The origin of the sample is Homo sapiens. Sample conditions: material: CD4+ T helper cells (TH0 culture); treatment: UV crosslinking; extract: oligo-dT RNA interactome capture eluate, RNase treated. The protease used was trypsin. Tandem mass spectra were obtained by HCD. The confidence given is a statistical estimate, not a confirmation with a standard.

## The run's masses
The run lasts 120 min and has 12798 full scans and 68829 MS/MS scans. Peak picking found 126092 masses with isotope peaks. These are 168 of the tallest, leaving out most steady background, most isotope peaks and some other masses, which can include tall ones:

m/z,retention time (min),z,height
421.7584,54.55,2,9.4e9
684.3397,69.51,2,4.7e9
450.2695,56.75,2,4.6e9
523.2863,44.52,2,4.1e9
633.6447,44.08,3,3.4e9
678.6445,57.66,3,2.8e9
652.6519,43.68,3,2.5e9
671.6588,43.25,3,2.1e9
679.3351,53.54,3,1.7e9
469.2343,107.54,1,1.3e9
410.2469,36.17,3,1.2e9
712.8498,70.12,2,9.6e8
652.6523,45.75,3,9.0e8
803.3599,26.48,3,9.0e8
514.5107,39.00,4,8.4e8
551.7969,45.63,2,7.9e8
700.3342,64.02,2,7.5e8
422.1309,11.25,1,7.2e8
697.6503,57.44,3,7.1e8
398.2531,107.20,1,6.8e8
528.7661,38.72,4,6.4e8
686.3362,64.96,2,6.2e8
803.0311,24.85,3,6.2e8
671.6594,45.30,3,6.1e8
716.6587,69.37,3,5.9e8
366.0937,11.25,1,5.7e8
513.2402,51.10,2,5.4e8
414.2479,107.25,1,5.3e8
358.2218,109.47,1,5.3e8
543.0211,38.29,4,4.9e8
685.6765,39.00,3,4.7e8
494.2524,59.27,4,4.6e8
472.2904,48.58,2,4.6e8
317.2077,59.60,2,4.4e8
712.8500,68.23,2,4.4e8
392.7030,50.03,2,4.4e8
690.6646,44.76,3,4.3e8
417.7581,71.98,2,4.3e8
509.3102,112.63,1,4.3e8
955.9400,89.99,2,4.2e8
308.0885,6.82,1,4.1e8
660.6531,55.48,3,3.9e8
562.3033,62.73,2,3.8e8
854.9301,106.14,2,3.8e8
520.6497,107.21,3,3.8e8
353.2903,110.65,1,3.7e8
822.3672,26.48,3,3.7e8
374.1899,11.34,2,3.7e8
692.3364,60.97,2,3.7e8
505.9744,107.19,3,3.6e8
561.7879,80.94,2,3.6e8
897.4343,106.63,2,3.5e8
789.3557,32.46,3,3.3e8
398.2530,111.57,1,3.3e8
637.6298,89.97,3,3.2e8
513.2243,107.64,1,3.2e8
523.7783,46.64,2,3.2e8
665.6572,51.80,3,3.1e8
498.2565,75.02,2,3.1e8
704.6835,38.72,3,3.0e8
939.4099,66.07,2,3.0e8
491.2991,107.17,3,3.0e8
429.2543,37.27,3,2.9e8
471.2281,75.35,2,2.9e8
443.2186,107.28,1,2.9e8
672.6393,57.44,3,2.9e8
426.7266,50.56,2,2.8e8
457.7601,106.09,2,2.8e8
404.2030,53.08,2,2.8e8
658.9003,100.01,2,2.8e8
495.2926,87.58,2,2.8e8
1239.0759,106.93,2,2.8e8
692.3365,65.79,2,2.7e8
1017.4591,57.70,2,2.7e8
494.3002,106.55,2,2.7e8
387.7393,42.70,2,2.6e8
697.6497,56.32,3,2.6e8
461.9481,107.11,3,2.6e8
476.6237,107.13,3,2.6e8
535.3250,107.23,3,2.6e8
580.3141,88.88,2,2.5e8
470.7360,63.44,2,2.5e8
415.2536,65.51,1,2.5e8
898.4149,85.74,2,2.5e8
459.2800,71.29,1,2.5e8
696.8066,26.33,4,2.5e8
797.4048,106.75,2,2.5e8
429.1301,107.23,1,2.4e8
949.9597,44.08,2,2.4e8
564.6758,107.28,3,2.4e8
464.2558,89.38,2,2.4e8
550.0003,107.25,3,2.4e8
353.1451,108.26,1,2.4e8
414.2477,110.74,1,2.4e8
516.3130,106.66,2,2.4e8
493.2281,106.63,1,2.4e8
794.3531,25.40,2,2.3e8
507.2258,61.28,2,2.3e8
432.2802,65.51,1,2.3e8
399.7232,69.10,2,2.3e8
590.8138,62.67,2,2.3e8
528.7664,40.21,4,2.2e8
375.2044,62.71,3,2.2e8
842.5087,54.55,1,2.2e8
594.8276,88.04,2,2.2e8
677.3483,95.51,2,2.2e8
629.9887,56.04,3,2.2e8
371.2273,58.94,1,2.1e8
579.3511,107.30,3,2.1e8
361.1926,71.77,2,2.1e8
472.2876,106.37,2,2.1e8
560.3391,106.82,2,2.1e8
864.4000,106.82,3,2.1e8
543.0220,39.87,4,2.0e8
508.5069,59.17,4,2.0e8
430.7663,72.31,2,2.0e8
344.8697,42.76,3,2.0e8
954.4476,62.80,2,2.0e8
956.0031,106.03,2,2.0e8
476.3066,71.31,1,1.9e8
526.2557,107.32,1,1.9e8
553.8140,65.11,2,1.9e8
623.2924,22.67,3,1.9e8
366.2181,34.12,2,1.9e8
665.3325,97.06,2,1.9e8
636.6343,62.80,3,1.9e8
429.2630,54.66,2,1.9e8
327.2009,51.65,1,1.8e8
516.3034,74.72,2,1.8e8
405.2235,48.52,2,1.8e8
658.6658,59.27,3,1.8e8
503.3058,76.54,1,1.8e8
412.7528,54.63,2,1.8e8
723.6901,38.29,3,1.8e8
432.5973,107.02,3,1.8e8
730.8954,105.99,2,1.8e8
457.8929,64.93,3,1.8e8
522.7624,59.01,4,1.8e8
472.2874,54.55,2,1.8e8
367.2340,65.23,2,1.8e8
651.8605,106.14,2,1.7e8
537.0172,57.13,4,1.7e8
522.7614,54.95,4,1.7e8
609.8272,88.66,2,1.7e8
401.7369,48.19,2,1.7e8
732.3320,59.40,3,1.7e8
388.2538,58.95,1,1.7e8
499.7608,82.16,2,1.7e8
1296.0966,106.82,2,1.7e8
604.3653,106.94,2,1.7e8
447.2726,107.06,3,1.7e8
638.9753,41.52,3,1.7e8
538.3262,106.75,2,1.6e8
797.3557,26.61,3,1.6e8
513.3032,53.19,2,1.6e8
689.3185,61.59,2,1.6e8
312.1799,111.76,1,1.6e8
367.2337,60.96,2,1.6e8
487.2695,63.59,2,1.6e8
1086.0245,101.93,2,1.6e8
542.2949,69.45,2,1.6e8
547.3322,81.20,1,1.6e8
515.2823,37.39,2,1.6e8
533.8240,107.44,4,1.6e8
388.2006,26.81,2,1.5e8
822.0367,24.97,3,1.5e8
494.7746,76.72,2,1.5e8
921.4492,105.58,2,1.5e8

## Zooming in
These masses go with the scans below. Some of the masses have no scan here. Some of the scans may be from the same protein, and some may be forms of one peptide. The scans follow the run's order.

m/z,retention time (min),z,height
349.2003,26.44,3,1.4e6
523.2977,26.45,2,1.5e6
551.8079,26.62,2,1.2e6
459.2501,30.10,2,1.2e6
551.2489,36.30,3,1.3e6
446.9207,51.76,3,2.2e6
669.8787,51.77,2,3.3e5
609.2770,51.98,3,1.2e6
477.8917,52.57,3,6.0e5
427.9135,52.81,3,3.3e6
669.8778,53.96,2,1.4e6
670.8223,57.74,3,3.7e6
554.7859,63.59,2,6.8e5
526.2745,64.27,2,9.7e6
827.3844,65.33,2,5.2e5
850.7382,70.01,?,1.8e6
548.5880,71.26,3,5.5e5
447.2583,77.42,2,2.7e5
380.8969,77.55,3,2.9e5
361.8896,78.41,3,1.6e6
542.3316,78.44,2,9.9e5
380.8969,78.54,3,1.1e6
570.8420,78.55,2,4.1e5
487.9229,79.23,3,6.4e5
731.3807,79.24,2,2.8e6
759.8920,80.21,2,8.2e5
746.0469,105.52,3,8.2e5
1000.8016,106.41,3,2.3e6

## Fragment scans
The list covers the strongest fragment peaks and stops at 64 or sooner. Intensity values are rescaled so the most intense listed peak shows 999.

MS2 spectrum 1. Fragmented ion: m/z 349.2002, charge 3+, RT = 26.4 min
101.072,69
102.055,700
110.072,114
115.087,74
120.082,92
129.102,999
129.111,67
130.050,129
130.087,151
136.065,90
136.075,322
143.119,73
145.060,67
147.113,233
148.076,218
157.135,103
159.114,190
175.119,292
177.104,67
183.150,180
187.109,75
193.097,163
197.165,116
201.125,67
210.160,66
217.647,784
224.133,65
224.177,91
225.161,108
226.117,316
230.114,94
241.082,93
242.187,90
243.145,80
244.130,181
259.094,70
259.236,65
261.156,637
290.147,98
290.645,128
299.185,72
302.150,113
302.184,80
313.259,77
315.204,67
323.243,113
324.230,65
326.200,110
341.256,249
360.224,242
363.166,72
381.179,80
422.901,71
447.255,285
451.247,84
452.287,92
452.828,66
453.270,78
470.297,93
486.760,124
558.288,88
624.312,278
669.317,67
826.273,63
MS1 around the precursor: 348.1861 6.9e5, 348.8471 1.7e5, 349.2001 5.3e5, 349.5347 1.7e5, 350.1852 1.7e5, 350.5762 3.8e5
Matched peaks:
147.113  y1
261.156  y2
360.224  y3
447.255  y4
224.133  y4(2+)
242.187  b2
341.256  b3
470.297  b4
129.102  y1-H2O
130.087  y1-NH3
243.145  y2-H2O
244.130  y2-NH3
558.288  y5-H2O
224.177  b2-H2O
225.161  b2-NH3
323.243  b3-H2O
324.230  b3-NH3
452.287  b4-H2O
453.270  b4-NH3
313.259  a3
102.055  imm. E
Peptide: KLVEESVNK
Confidence in the match: secure

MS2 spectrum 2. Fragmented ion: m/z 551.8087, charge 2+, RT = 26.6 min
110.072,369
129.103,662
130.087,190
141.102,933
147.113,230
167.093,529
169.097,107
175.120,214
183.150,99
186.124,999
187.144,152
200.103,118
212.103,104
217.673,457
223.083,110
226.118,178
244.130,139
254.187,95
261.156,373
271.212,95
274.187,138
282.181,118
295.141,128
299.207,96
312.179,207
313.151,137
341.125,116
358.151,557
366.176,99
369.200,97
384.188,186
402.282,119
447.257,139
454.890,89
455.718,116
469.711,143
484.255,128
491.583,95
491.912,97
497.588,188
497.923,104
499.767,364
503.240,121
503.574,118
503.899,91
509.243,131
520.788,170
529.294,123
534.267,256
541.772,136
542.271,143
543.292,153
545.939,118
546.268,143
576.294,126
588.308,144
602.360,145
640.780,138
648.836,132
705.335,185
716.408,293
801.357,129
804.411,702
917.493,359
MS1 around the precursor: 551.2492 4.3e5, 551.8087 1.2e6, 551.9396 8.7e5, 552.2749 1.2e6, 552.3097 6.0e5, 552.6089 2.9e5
Against scan 1, the neutral mass is about 57.02 Da heavier. Recurring here: scan 1's y1, y2 and y4. Shifted by that mass: that scan's b2 to 299.207.
Matched peaks:
147.113  y1
261.156  y2
447.257  y4
576.294  y5
705.335  y6
804.411  y7
917.493  y8
186.124  b1
299.207  b2
129.103  y1-H2O
130.087  y1-NH3
244.130  y2-NH3
282.181  b2-NH3
271.212  a2
543.292  precursor-NH3(2+)
Peptide: [Carbamidomethyl]-KLVEESVNK
Confidence in the match: probable

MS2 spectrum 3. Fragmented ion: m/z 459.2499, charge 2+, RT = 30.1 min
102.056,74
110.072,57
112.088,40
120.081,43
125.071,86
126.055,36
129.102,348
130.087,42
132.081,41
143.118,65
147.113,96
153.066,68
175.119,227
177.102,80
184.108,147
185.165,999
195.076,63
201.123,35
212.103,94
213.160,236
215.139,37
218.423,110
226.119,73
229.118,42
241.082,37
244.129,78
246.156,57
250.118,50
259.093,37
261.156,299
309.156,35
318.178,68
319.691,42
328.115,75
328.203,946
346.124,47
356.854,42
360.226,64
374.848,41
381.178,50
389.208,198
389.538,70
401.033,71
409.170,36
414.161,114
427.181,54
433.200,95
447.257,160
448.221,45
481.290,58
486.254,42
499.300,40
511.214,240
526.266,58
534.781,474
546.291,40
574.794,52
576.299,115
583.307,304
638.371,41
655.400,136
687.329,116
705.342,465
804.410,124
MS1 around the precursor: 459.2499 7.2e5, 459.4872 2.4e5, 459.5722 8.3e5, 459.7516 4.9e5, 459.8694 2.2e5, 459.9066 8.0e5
Against scan 1, this peptide measures about 128.09 Da lighter. The peaks in common include that scan's y1, y2, y3 and y4. Moved by the same mass: scan 1's b3 to 213.160 (b2 here).
Matched peaks:
147.113  y1
261.156  y2
360.226  y3
447.257  y4
576.299  y5
705.342  y6
804.410  y7
213.160  b2
129.102  y1-H2O
130.087  y1-NH3
244.129  y2-NH3
687.329  y6-H2O
185.165  a2
328.115  EES-H2O internal
346.124  EES internal
102.056  imm. E
Peptide: LVEESVNK
Confidence in the match: secure

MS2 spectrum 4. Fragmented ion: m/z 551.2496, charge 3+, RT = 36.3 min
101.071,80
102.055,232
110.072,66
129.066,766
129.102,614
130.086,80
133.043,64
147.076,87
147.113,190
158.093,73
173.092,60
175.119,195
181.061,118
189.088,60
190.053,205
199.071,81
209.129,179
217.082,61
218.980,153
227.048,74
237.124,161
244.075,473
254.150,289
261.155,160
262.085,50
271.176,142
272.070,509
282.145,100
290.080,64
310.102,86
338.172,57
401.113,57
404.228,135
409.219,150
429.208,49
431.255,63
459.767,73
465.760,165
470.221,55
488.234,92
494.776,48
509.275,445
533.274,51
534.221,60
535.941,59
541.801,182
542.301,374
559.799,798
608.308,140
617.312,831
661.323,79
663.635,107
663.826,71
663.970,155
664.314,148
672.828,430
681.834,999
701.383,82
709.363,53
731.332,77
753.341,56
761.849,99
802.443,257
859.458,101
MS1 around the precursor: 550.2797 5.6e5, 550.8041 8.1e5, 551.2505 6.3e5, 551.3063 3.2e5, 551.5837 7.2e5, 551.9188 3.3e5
Matched peaks:
175.119  y1
404.228  y3
661.323  y5
409.219  y6(2+)
465.760  y7(2+)
509.275  y8(2+)
559.799  y9(2+)
617.312  y10(2+)
681.834  y11(2+)
761.849  y12(2+)
290.080  b2
158.093  y1-NH3
608.308  y10-H2O(2+)
672.828  y11-H2O(2+)
753.341  y12-NH3(2+)
272.070  b2-H2O
401.113  b3-H2O
102.055  a1
262.085  a2
189.088  TS internal
199.071  DT-H2O internal
217.082  DT internal
101.071  imm. Q
133.043  imm. C(cam)
Peptide: EC[Carbamidomethyl]EDTSLRQETQR
Confidence in the match: secure

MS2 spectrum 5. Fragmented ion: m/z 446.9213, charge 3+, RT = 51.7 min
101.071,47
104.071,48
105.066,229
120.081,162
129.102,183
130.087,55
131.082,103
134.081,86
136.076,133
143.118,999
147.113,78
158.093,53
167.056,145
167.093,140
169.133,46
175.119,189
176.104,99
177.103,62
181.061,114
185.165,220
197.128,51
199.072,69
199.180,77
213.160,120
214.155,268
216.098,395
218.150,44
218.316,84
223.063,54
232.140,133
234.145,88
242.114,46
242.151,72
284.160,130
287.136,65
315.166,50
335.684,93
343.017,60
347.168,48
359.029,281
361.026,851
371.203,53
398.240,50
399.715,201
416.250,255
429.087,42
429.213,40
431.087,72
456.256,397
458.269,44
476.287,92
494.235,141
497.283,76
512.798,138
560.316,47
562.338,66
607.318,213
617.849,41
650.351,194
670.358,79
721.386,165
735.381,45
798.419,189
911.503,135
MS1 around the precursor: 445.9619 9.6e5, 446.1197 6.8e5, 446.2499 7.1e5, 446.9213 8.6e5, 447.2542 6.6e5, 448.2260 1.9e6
Matched peaks:
175.119  y1
476.287  y4
670.358  y5
335.684  y5(2+)
371.203  y6(2+)
798.419  y7
399.715  y7(2+)
911.503  y8
456.256  y8(2+)
512.798  y9(2+)
562.338  y10(2+)
216.098  b2
315.166  b3
158.093  y1-NH3
458.269  y4-H2O
617.849  y11-NH3(2+)
199.072  b2-NH3
242.151  LGA internal
101.071  imm. Q
Peptide: SQVILGAH[Carbamidomethyl]SITR
Confidence in the match: probable

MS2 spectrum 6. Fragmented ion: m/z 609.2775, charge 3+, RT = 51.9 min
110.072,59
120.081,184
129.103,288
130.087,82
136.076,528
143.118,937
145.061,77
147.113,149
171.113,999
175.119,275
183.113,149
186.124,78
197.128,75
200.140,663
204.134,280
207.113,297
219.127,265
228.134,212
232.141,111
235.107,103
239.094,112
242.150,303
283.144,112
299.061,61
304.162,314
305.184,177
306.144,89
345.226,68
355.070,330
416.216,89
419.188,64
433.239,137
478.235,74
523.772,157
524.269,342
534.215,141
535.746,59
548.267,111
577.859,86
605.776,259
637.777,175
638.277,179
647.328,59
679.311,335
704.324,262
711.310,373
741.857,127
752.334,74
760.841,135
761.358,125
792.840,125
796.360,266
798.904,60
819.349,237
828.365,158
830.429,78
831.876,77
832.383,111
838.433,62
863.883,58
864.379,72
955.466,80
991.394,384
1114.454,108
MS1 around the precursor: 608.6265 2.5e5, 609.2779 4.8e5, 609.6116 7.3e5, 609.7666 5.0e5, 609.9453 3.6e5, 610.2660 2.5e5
Matched peaks:
147.113  y1
204.134  y2
305.184  y3
433.239  y4
548.267  y5
647.328  y6
955.466  y8
478.235  y8(2+)
535.746  y9(2+)
637.777  y11(2+)
711.310  y12(2+)
792.840  y13(2+)
828.365  y14(2+)
863.883  y15(2+)
171.113  b2
242.150  b3
129.103  y1-H2O
130.087  y1-NH3
186.124  y2-H2O
416.216  y4-NH3
605.776  y11-CH4SO(2+)
679.311  y12-CH4SO(2+)
760.841  y13-CH4SO(2+)
796.360  y14-CH4SO(2+)
819.349  y14-H2O(2+)
831.876  y15-CH4SO(2+)
143.118  a2
207.113  AY-CO internal
235.107  AY internal
306.144  AAY internal
110.072  imm. H
120.081  imm. F
136.076  imm. Y
638.277  y11(2+) iso1
832.383  y15-CH4SO(2+) iso1
864.379  y15(2+) iso1
Peptide: VAAYFGM[Oxidation]DH[Carbamidomethyl]NVDQTGK
Confidence in the match: favoured

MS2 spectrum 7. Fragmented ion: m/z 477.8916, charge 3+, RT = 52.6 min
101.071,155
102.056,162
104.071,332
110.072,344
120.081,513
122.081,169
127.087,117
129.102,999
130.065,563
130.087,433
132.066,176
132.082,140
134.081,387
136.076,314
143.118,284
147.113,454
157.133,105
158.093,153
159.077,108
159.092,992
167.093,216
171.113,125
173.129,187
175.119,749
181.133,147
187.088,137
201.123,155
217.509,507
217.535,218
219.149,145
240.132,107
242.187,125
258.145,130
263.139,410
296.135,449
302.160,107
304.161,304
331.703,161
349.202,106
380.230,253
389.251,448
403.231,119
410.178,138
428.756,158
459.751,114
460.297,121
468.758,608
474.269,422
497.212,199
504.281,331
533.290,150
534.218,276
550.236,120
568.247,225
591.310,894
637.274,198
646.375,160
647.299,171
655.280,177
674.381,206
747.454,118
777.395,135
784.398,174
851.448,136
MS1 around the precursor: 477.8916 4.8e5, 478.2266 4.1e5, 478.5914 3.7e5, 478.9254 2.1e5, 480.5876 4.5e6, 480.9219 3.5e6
Matched peaks:
175.119  y1
389.251  y3
504.281  y4
591.310  y5
777.395  y6
296.135  b2
410.178  b3
497.212  b4
568.247  b5
655.280  b6
158.093  y1-NH3
550.236  b5-H2O
637.274  b6-H2O
110.072  imm. H
159.092  imm. W
Peptide: TH[Carbamidomethyl]NSASWSDTLR
Confidence in the match: uncertain
Lower-ranked matches: [Carbamidomethyl]-THNSASWSDTLR (outside chance)
The fragments leave the site open.

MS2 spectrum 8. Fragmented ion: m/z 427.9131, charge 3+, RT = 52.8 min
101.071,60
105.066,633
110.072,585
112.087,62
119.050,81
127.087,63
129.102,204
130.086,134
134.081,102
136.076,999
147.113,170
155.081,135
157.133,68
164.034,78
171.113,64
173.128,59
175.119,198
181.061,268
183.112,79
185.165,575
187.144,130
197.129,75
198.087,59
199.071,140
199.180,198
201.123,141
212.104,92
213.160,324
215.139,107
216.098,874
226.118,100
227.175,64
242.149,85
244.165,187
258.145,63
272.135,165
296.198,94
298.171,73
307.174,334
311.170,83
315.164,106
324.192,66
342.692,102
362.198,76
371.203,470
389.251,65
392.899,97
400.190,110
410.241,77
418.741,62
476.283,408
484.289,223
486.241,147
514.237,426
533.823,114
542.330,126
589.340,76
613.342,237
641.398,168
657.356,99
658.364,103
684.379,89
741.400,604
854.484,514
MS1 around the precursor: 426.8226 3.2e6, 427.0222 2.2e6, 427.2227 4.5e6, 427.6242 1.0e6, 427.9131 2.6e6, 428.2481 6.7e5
Against scan 5, this peptide measures about 57.02 Da lighter. Shared peaks include scan 5's b2, b3, y1 and y4. Moved by the same mass, divided by the ion's charge: that scan's y5 to 613.342, y5(2+) to 307.174, y6(2+) to 342.692, y7 to 741.400, y7(2+) to 371.203.
Matched peaks:
175.119  y1
389.251  y3
476.283  y4
613.342  y5
307.174  y5(2+)
684.379  y6
342.692  y6(2+)
741.400  y7
371.203  y7(2+)
854.484  y8
484.289  y9(2+)
533.823  y10(2+)
216.098  b2
315.164  b3
298.171  y5-H2O(2+)
362.198  y7-H2O(2+)
418.741  y8-H2O(2+)
589.340  y11-NH3(2+)
198.087  b2-H2O
199.071  b2-NH3
410.241  b4-H2O
171.113  LG internal
173.128  SI-CO internal
183.112  SI-H2O internal
185.165  VI-CO internal
187.144  IT-CO internal
197.129  IT-H2O internal
199.180  IL-CO internal
201.123  SI internal
213.160  VI internal
215.139  IT internal
227.175  IL internal
242.149  LGA internal
101.071  imm. Q
110.072  imm. H
112.087  imm. R-NH3
Peptide: SQVILGAHSITR
Confidence in the match: secure

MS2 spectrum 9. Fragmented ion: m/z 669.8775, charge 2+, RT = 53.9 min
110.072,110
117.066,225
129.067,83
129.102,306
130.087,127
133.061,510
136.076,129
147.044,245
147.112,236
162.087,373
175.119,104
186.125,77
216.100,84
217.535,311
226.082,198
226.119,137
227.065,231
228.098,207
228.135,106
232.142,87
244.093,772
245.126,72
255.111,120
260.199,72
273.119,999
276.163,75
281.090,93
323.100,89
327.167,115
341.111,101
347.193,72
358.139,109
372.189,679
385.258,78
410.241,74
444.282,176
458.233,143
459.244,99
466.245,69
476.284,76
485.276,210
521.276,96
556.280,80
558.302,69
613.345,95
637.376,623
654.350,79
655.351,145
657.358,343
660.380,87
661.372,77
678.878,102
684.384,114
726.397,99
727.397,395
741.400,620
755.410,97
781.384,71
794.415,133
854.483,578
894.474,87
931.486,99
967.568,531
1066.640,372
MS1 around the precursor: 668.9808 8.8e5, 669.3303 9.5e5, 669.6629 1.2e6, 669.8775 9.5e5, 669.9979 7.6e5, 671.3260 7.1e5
Relative to scan 8, this peptide measures about 57.02 Da heavier. The peaks in common include scan 8's y1, y4, y5, y6, y7 and y8. Shifted by that mass: scan 8's b2 to 273.119, b3 to 372.189.
Matched peaks:
175.119  y1
276.163  y2
476.284  y4
613.345  y5
684.384  y6
741.400  y7
854.483  y8
967.568  y9
1066.640  y10
273.119  b2
372.189  b3
485.276  b4
255.111  b2-H2O
637.376  b6-H2O
117.066  a1
245.126  a2
661.372  precursor-NH3(2+)
129.067  GA internal
228.135  QV internal
110.072  imm. H
Peptide: [Carbamidomethyl]-SQVILGAHSITR
Confidence in the match: favoured

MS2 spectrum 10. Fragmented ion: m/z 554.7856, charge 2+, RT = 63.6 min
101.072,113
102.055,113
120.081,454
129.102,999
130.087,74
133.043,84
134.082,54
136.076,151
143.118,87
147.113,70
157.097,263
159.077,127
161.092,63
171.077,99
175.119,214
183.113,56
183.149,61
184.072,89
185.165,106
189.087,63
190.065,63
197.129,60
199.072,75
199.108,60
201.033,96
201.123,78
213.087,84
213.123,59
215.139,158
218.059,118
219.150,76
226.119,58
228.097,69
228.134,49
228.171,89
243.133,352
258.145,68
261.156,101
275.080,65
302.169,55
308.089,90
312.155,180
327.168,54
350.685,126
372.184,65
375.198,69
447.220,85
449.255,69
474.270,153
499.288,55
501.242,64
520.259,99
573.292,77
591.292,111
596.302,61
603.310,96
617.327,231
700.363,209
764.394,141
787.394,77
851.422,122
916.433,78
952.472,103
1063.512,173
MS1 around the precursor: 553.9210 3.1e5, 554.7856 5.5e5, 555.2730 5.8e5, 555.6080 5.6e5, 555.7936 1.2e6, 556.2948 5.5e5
Matched peaks:
147.113  y1
261.156  y2
447.220  y3
617.327  y5
764.394  y6
851.422  y7
952.472  y8
157.097  b2
258.145  b3
130.087  y1-NH3
327.168  b4-H2O
129.102  a2
120.081  imm. F
Peptide: GVTSFGLE[Carbamidomethyl]NK
Confidence in the match: probable

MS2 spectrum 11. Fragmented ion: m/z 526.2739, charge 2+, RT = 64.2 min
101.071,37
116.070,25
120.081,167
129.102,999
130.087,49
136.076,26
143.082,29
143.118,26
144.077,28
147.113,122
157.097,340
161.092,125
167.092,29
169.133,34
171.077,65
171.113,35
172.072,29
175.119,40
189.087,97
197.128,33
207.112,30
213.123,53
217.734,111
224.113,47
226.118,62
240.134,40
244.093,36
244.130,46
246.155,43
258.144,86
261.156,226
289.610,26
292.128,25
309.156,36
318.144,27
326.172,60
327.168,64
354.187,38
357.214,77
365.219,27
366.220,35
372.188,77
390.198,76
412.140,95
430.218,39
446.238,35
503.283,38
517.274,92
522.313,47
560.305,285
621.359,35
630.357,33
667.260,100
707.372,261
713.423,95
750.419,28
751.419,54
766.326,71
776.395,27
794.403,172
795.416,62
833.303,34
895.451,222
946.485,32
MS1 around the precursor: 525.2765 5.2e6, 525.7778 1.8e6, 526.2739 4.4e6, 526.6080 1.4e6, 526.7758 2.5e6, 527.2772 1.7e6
Compared with scan 10, the neutral mass is about 57.02 Da lighter. Recurring here: that scan's b2, b3, y1 and y2. Shifted by that mass: that scan's y3 to 390.198, y5 to 560.305, y6 to 707.372, y7 to 794.403, y8 to 895.451.
Matched peaks:
147.113  y1
261.156  y2
390.198  y3
503.283  y4
560.305  y5
707.372  y6
354.187  y6(2+)
794.403  y7
895.451  y8
157.097  b2
258.144  b3
130.087  y1-NH3
244.130  y2-NH3
372.188  y3-H2O
776.395  y7-H2O
240.134  b3-H2O
327.168  b4-H2O
129.102  a2
517.274  precursor-H2O(2+)
143.118  GL-CO internal
161.092  TS-CO internal
171.077  TS-H2O internal
171.113  GL internal
189.087  TS internal
244.093  EN internal
292.128  SFG internal
120.081  imm. F
Peptide: GVTSFGLENK
Confidence in the match: secure

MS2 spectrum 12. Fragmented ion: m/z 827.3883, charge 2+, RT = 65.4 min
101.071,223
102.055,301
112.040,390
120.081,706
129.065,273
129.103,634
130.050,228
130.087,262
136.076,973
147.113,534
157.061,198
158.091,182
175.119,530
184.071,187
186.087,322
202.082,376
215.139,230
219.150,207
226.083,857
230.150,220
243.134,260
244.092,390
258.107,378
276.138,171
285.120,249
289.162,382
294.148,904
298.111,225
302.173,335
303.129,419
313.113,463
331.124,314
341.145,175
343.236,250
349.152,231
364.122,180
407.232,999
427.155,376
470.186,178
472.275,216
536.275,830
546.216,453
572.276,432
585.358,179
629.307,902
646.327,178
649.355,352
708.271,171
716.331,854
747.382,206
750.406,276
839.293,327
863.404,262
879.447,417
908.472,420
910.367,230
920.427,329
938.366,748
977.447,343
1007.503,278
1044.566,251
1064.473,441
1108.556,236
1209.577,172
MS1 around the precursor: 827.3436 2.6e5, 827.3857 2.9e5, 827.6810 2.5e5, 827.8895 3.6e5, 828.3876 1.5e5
Matched peaks:
147.113  y1
294.148  y2
407.232  y3
536.275  y4
649.355  y5
750.406  y6
879.447  y7
1007.503  y8
1108.556  y9
130.050  b1
244.092  b2
331.124  b3
546.216  b5
129.103  y1-H2O
130.087  y1-NH3
230.150  y2-CH4SO
276.138  y2-H2O
343.236  y3-CH4SO
472.275  y4-CH4SO
585.358  y5-CH4SO
226.083  b2-H2O
313.113  b3-H2O
427.155  b4-H2O
102.055  a1
303.129  a3
101.071  imm. Q
Peptide: [Acetyl]-SNSNTTQETLEIM[Oxidation]K
Confidence in the match: secure

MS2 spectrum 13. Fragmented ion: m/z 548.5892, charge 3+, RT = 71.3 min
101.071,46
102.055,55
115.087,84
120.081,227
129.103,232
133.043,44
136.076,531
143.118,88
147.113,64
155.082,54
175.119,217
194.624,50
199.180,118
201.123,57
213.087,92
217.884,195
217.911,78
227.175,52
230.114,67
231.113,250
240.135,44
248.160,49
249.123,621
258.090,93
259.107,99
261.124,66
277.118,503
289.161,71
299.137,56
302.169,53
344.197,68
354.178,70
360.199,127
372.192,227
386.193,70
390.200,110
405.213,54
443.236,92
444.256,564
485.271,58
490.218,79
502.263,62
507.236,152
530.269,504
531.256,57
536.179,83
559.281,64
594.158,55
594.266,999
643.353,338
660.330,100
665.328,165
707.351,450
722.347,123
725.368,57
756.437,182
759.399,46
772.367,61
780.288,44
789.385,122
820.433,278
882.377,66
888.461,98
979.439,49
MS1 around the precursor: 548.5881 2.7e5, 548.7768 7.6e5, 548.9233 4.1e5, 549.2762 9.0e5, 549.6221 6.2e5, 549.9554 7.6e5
Matched peaks:
175.119  y1
444.256  y4
559.281  y5
722.347  y6
882.377  y7
979.439  y8
490.218  y8(2+)
405.213  b3
502.263  b4
665.328  b5
240.135  b2-H2O
536.179  PC[Carbamidomethyl]YD internal
102.055  imm. E
120.081  imm. F
133.043  imm. C(cam)
136.076  imm. Y
Peptide: KEFPYPC[Carbamidomethyl]YDPATR
Confidence in the match: secure
Another precursor seems to contribute: EFLLSM[Oxidation]ANR (2+), giving b2 277.118, y2 289.161, y3 360.199, b3 390.200, y4 507.236, y5 594.266, y6 707.351, y7 820.433

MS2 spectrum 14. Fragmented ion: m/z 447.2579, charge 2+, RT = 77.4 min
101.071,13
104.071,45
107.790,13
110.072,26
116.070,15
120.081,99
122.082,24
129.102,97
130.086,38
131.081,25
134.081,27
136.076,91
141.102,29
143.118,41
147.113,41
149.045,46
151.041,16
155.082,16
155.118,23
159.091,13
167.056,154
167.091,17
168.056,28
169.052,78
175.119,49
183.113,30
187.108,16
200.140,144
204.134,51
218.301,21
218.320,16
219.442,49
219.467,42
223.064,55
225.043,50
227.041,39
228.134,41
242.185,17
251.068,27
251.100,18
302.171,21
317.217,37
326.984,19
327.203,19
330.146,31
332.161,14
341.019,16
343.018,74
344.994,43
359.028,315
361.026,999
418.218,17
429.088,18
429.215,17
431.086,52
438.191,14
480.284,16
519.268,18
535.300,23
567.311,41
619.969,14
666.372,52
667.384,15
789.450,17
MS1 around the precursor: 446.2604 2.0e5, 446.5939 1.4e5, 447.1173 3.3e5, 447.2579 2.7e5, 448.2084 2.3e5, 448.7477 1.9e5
Matched peaks:
147.113  y1
204.134  y2
480.284  y4
567.311  y5
228.134  b2
327.203  b3
129.102  y1-H2O
130.086  y1-NH3
187.108  y2-NH3
200.140  a2
101.071  imm. Q
136.076  imm. Y
Peptide: VQVSLYGK
Confidence in the match: probable

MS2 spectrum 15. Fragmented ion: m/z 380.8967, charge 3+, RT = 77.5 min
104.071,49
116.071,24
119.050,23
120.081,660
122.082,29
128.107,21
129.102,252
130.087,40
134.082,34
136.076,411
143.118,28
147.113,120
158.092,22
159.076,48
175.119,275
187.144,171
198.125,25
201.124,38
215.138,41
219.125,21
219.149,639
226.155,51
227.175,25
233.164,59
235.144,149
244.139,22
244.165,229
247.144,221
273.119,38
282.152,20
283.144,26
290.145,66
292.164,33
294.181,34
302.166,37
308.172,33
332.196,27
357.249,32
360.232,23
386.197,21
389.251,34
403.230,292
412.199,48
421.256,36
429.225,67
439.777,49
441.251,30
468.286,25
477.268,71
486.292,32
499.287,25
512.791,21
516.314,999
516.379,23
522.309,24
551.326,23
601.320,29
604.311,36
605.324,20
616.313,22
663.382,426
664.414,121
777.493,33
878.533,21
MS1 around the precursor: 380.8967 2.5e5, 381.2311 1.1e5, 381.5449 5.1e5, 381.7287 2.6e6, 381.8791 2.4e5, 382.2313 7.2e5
Matched peaks:
147.113  y1
244.165  y2
357.249  y3
551.326  y4
664.414  y5
777.493  y6
389.251  y6(2+)
878.533  y7
439.777  y7(2+)
477.268  b4
129.102  y1-H2O
130.087  y1-NH3
226.155  y2-H2O
235.144  a2
421.256  ILH[Carbamidomethyl] internal
136.076  imm. Y
Peptide: YVTILH[Carbamidomethyl]LPK
Confidence in the match: favoured

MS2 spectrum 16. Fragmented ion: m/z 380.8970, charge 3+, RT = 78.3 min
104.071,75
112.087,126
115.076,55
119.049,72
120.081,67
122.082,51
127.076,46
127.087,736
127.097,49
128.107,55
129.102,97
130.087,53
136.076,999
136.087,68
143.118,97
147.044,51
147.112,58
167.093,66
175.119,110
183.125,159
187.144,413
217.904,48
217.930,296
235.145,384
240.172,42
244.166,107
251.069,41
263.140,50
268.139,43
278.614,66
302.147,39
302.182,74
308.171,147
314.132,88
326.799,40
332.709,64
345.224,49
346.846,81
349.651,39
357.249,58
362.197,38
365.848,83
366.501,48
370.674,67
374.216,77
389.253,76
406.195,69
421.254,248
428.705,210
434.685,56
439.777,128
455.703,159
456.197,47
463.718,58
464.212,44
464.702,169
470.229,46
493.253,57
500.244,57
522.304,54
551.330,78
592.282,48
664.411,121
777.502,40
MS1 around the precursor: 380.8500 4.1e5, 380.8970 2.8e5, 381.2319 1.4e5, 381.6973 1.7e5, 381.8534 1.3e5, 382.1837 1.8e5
Matched peaks:
147.112  y1
244.166  y2
357.249  y3
551.330  y4
664.411  y5
332.709  y5(2+)
777.502  y6
389.253  y6(2+)
439.777  y7(2+)
263.140  b2
129.102  y1-H2O
130.087  y1-NH3
235.145  a2
421.254  ILH[Carbamidomethyl] internal
522.304  TILH[Carbamidomethyl] internal
136.076  imm. Y
Peptide: YVTILH[Carbamidomethyl]LPK
Confidence in the match: favoured

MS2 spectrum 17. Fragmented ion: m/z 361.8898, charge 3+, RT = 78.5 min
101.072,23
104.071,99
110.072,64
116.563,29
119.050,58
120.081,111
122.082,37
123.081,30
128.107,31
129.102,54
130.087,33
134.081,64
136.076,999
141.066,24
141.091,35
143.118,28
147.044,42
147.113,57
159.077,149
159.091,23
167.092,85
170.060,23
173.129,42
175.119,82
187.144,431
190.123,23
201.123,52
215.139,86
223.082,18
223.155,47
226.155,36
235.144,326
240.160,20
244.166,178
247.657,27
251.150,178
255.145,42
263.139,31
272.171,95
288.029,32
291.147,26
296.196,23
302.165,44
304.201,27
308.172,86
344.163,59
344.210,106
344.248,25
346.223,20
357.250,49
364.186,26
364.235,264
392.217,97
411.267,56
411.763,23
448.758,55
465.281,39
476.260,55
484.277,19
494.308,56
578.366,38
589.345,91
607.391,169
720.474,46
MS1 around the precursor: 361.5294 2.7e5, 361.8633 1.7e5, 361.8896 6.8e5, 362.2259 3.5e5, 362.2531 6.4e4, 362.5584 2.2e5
Matched peaks:
147.113  y1
244.166  y2
357.250  y3
494.308  y4
247.657  y4(2+)
607.391  y5
304.201  y5(2+)
720.474  y6
411.267  y7(2+)
263.139  b2
364.186  b3
129.102  y1-H2O
130.087  y1-NH3
226.155  y2-H2O
235.144  a2
173.129  VT-CO internal
187.144  TI-CO internal
201.123  VT internal
215.139  TI internal
223.155  LH-CO internal
251.150  LH internal
364.235  ILH internal
465.281  TILH internal
110.072  imm. H
136.076  imm. Y
Peptide: YVTILHLPK
Confidence in the match: secure

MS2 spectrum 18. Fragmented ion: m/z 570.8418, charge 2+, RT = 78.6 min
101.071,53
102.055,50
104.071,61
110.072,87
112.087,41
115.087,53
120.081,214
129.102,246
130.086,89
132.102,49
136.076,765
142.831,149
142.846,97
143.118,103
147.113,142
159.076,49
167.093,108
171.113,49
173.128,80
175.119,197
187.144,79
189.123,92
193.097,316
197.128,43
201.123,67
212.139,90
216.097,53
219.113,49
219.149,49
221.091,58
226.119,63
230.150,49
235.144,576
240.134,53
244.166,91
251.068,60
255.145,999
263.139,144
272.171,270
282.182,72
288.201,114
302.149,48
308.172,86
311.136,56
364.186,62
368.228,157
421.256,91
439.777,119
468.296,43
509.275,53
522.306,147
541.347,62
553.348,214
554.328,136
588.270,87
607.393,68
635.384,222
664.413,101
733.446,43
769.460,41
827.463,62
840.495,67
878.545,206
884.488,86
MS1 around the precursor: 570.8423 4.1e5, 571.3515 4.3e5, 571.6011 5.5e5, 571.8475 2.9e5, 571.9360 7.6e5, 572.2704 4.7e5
Against scan 17, the neutral mass is about 57.02 Da heavier. Recurring here: scan 17's b2, b3, y1 and y2. Shifted by that mass, divided by the ion's charge: that scan's y5 to 664.413, y7(2+) to 439.777.
Matched peaks:
147.113  y1
244.166  y2
664.413  y5
878.545  y7
439.777  y7(2+)
263.139  b2
364.186  b3
129.102  y1-H2O
130.086  y1-NH3
235.144  a2
421.256  ILH[Carbamidomethyl] internal
522.306  TILH[Carbamidomethyl] internal
110.072  imm. H
136.076  imm. Y
Peptide: YVTILH[Carbamidomethyl]LPK
Confidence in the match: uncertain

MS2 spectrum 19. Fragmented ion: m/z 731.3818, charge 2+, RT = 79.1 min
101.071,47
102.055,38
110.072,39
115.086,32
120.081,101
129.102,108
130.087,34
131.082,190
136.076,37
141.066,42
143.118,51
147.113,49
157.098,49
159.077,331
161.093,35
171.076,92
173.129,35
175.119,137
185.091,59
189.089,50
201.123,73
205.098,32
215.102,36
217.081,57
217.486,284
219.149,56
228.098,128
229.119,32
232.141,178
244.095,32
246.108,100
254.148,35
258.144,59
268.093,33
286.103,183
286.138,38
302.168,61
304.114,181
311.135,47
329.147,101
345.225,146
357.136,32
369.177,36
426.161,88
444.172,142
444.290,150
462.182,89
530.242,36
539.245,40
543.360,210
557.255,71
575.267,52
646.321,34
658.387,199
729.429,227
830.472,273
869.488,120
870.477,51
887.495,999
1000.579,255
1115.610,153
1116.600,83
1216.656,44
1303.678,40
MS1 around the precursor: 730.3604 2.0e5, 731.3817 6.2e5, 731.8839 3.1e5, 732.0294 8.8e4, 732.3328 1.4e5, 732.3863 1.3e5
Matched peaks:
175.119  y1
232.141  y2
345.225  y3
444.290  y4
543.360  y5
658.387  y6
729.429  y7
830.472  y8
887.495  y9
1000.579  y10
1115.610  y11
1216.656  y12
1303.678  y13
159.077  b2
246.108  b3
462.182  b5
575.267  b6
869.488  y9-H2O
870.477  y9-NH3
141.066  b2-H2O
228.098  b3-H2O
329.147  b4-H2O
444.172  b5-H2O
557.255  b6-H2O
131.082  a2
161.093  ST-CO internal
171.076  ST-H2O internal
189.089  ST internal
201.123  DL-CO internal
215.102  DV internal
217.081  TD internal
229.119  DL internal
286.103  STD-H2O internal
286.138  DLG internal
304.114  STD internal
Peptide: SASTDLGTADVVLGR
Confidence in the match: secure

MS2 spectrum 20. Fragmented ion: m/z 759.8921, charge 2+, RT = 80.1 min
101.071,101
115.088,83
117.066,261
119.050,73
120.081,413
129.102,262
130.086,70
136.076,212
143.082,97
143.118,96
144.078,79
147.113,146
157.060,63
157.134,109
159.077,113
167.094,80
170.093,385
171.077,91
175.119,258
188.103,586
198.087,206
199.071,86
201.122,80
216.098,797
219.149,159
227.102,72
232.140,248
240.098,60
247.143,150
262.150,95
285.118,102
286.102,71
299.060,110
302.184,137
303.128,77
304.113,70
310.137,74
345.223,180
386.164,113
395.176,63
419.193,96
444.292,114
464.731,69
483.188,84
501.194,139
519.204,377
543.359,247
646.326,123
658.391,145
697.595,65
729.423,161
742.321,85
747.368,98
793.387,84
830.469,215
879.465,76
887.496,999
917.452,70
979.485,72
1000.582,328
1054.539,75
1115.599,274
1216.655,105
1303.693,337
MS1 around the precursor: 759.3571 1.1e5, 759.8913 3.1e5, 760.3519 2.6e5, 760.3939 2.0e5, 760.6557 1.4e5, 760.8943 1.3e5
Compared with scan 19, the neutral mass is about 57.02 Da heavier. Recurring here: scan 19's y6, y7, y8, y9, y10, y11, y12 and y13. Shifted by that mass: scan 19's b2 to 216.098, b3 to 303.128, b5 to 519.204.
Matched peaks:
175.119  y1
232.140  y2
345.223  y3
444.292  y4
543.359  y5
658.391  y6
729.423  y7
830.469  y8
887.496  y9
1000.582  y10
1115.599  y11
1216.655  y12
1303.693  y13
216.098  b2
303.128  b3
519.204  b5
198.087  b2-H2O
285.118  b3-H2O
386.164  b4-H2O
501.194  b5-H2O
117.066  a1
188.103  a2
159.077  AS internal
286.102  STD-H2O internal
304.113  STD internal
Peptide: [Carbamidomethyl]-SASTDLGTADVVLGR
Confidence in the match: favoured

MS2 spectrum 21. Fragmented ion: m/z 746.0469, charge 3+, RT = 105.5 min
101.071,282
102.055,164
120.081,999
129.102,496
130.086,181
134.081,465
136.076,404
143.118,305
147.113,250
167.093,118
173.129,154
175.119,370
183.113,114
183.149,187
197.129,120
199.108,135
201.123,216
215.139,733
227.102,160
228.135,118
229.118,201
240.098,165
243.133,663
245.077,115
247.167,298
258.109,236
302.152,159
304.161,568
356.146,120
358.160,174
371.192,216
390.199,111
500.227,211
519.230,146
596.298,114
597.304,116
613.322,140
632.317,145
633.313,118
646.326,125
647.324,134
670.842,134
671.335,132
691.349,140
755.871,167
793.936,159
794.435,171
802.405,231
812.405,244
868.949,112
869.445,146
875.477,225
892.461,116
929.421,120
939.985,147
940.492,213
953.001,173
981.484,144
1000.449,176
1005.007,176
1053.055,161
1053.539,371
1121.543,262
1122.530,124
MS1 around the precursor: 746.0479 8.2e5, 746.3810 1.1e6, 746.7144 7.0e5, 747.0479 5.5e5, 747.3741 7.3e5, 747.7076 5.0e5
Matched peaks:
147.113  y1
892.461  y7
1121.543  y9
691.349  y11(2+)
755.871  y12(2+)
812.405  y13(2+)
868.949  y14(2+)
243.133  b2
371.192  b3
500.227  b4
613.322  b5
129.102  y1-H2O
130.086  y1-NH3
596.298  b5-NH3
215.139  a2
390.199  LEF internal
101.071  imm. Q
102.055  imm. E
120.081  imm. F
869.445  y14(2+) iso1
Peptide: LEQEILEFINDNNNQFKK
Confidence in the match: secure

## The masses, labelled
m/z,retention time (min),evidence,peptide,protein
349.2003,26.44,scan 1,KLVEESVNK,R3HDM2
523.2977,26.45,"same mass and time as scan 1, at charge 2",KLVEESVNK,R3HDM2
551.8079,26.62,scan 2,[Carbamidomethyl]-KLVEESVNK,R3HDM2
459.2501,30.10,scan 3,LVEESVNK,R3HDM2
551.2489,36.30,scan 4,EC[Carbamidomethyl]EDTSLRQETQR,R3HDM2
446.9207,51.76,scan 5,SQVILGAH[Carbamidomethyl]SITR,GZMA
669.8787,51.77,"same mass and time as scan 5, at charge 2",SQVILGAH[Carbamidomethyl]SITR,GZMA
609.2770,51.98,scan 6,VAAYFGM[Oxidation]DH[Carbamidomethyl]NVDQTGK (uncertain),"R3HDM2, if the peptide is right"
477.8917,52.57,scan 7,TH[Carbamidomethyl]NSASWSDTLR (site uncertain),GZMA
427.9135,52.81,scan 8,SQVILGAHSITR,GZMA
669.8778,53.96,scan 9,[Carbamidomethyl]-SQVILGAHSITR (uncertain),"GZMA, if the peptide is right"
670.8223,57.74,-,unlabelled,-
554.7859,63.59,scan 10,GVTSFGLE[Carbamidomethyl]NK,GZMA
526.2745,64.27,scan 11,GVTSFGLENK,GZMA
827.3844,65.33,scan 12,[Acetyl]-SNSNTTQETLEIM[Oxidation]K,R3HDM2
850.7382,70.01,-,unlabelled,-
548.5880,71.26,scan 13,KEFPYPC[Carbamidomethyl]YDPATR,GZMA
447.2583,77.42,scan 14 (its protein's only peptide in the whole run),VQVSLYGK,PTCH2 (rests on one peptide)
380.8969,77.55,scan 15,YVTILH[Carbamidomethyl]LPK (uncertain),"GZMA, if the peptide is right"
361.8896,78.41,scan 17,YVTILHLPK,GZMA
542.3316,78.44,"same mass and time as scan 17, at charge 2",YVTILHLPK,GZMA
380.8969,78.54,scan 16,YVTILH[Carbamidomethyl]LPK (uncertain),"GZMA, if the peptide is right"
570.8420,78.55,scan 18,YVTILH[Carbamidomethyl]LPK (uncertain),"GZMA, if the peptide is right"
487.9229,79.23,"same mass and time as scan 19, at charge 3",SASTDLGTADVVLGR,R3HDM2
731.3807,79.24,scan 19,SASTDLGTADVVLGR,R3HDM2
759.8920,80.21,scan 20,[Carbamidomethyl]-SASTDLGTADVVLGR (uncertain),"R3HDM2, if the peptide is right"
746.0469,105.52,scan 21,LEQEILEFINDNNNQFKK,R3HDM2
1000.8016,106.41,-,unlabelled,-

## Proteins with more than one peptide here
- Scans 1, 2, 3, 4, 12, 19 and 21: 6 peptides of R3H domain-containing protein 2 (R3HDM2, Q9Y2K5). These scans cover residues 2-15, 20-28, 44-56, 175-192 and 853-867 of its 976 residues. Scans 6 and 20 may belong here too.
- Scans 5, 7, 8, 10, 11, 13 and 17: 5 peptides of Granzyme A (GZMA, P12544). These scans cover residues 76-87, 99-111, 129-137, 156-167 and 224-233 of its 262 residues. Scans 9, 15, 16 and 18 may belong here too.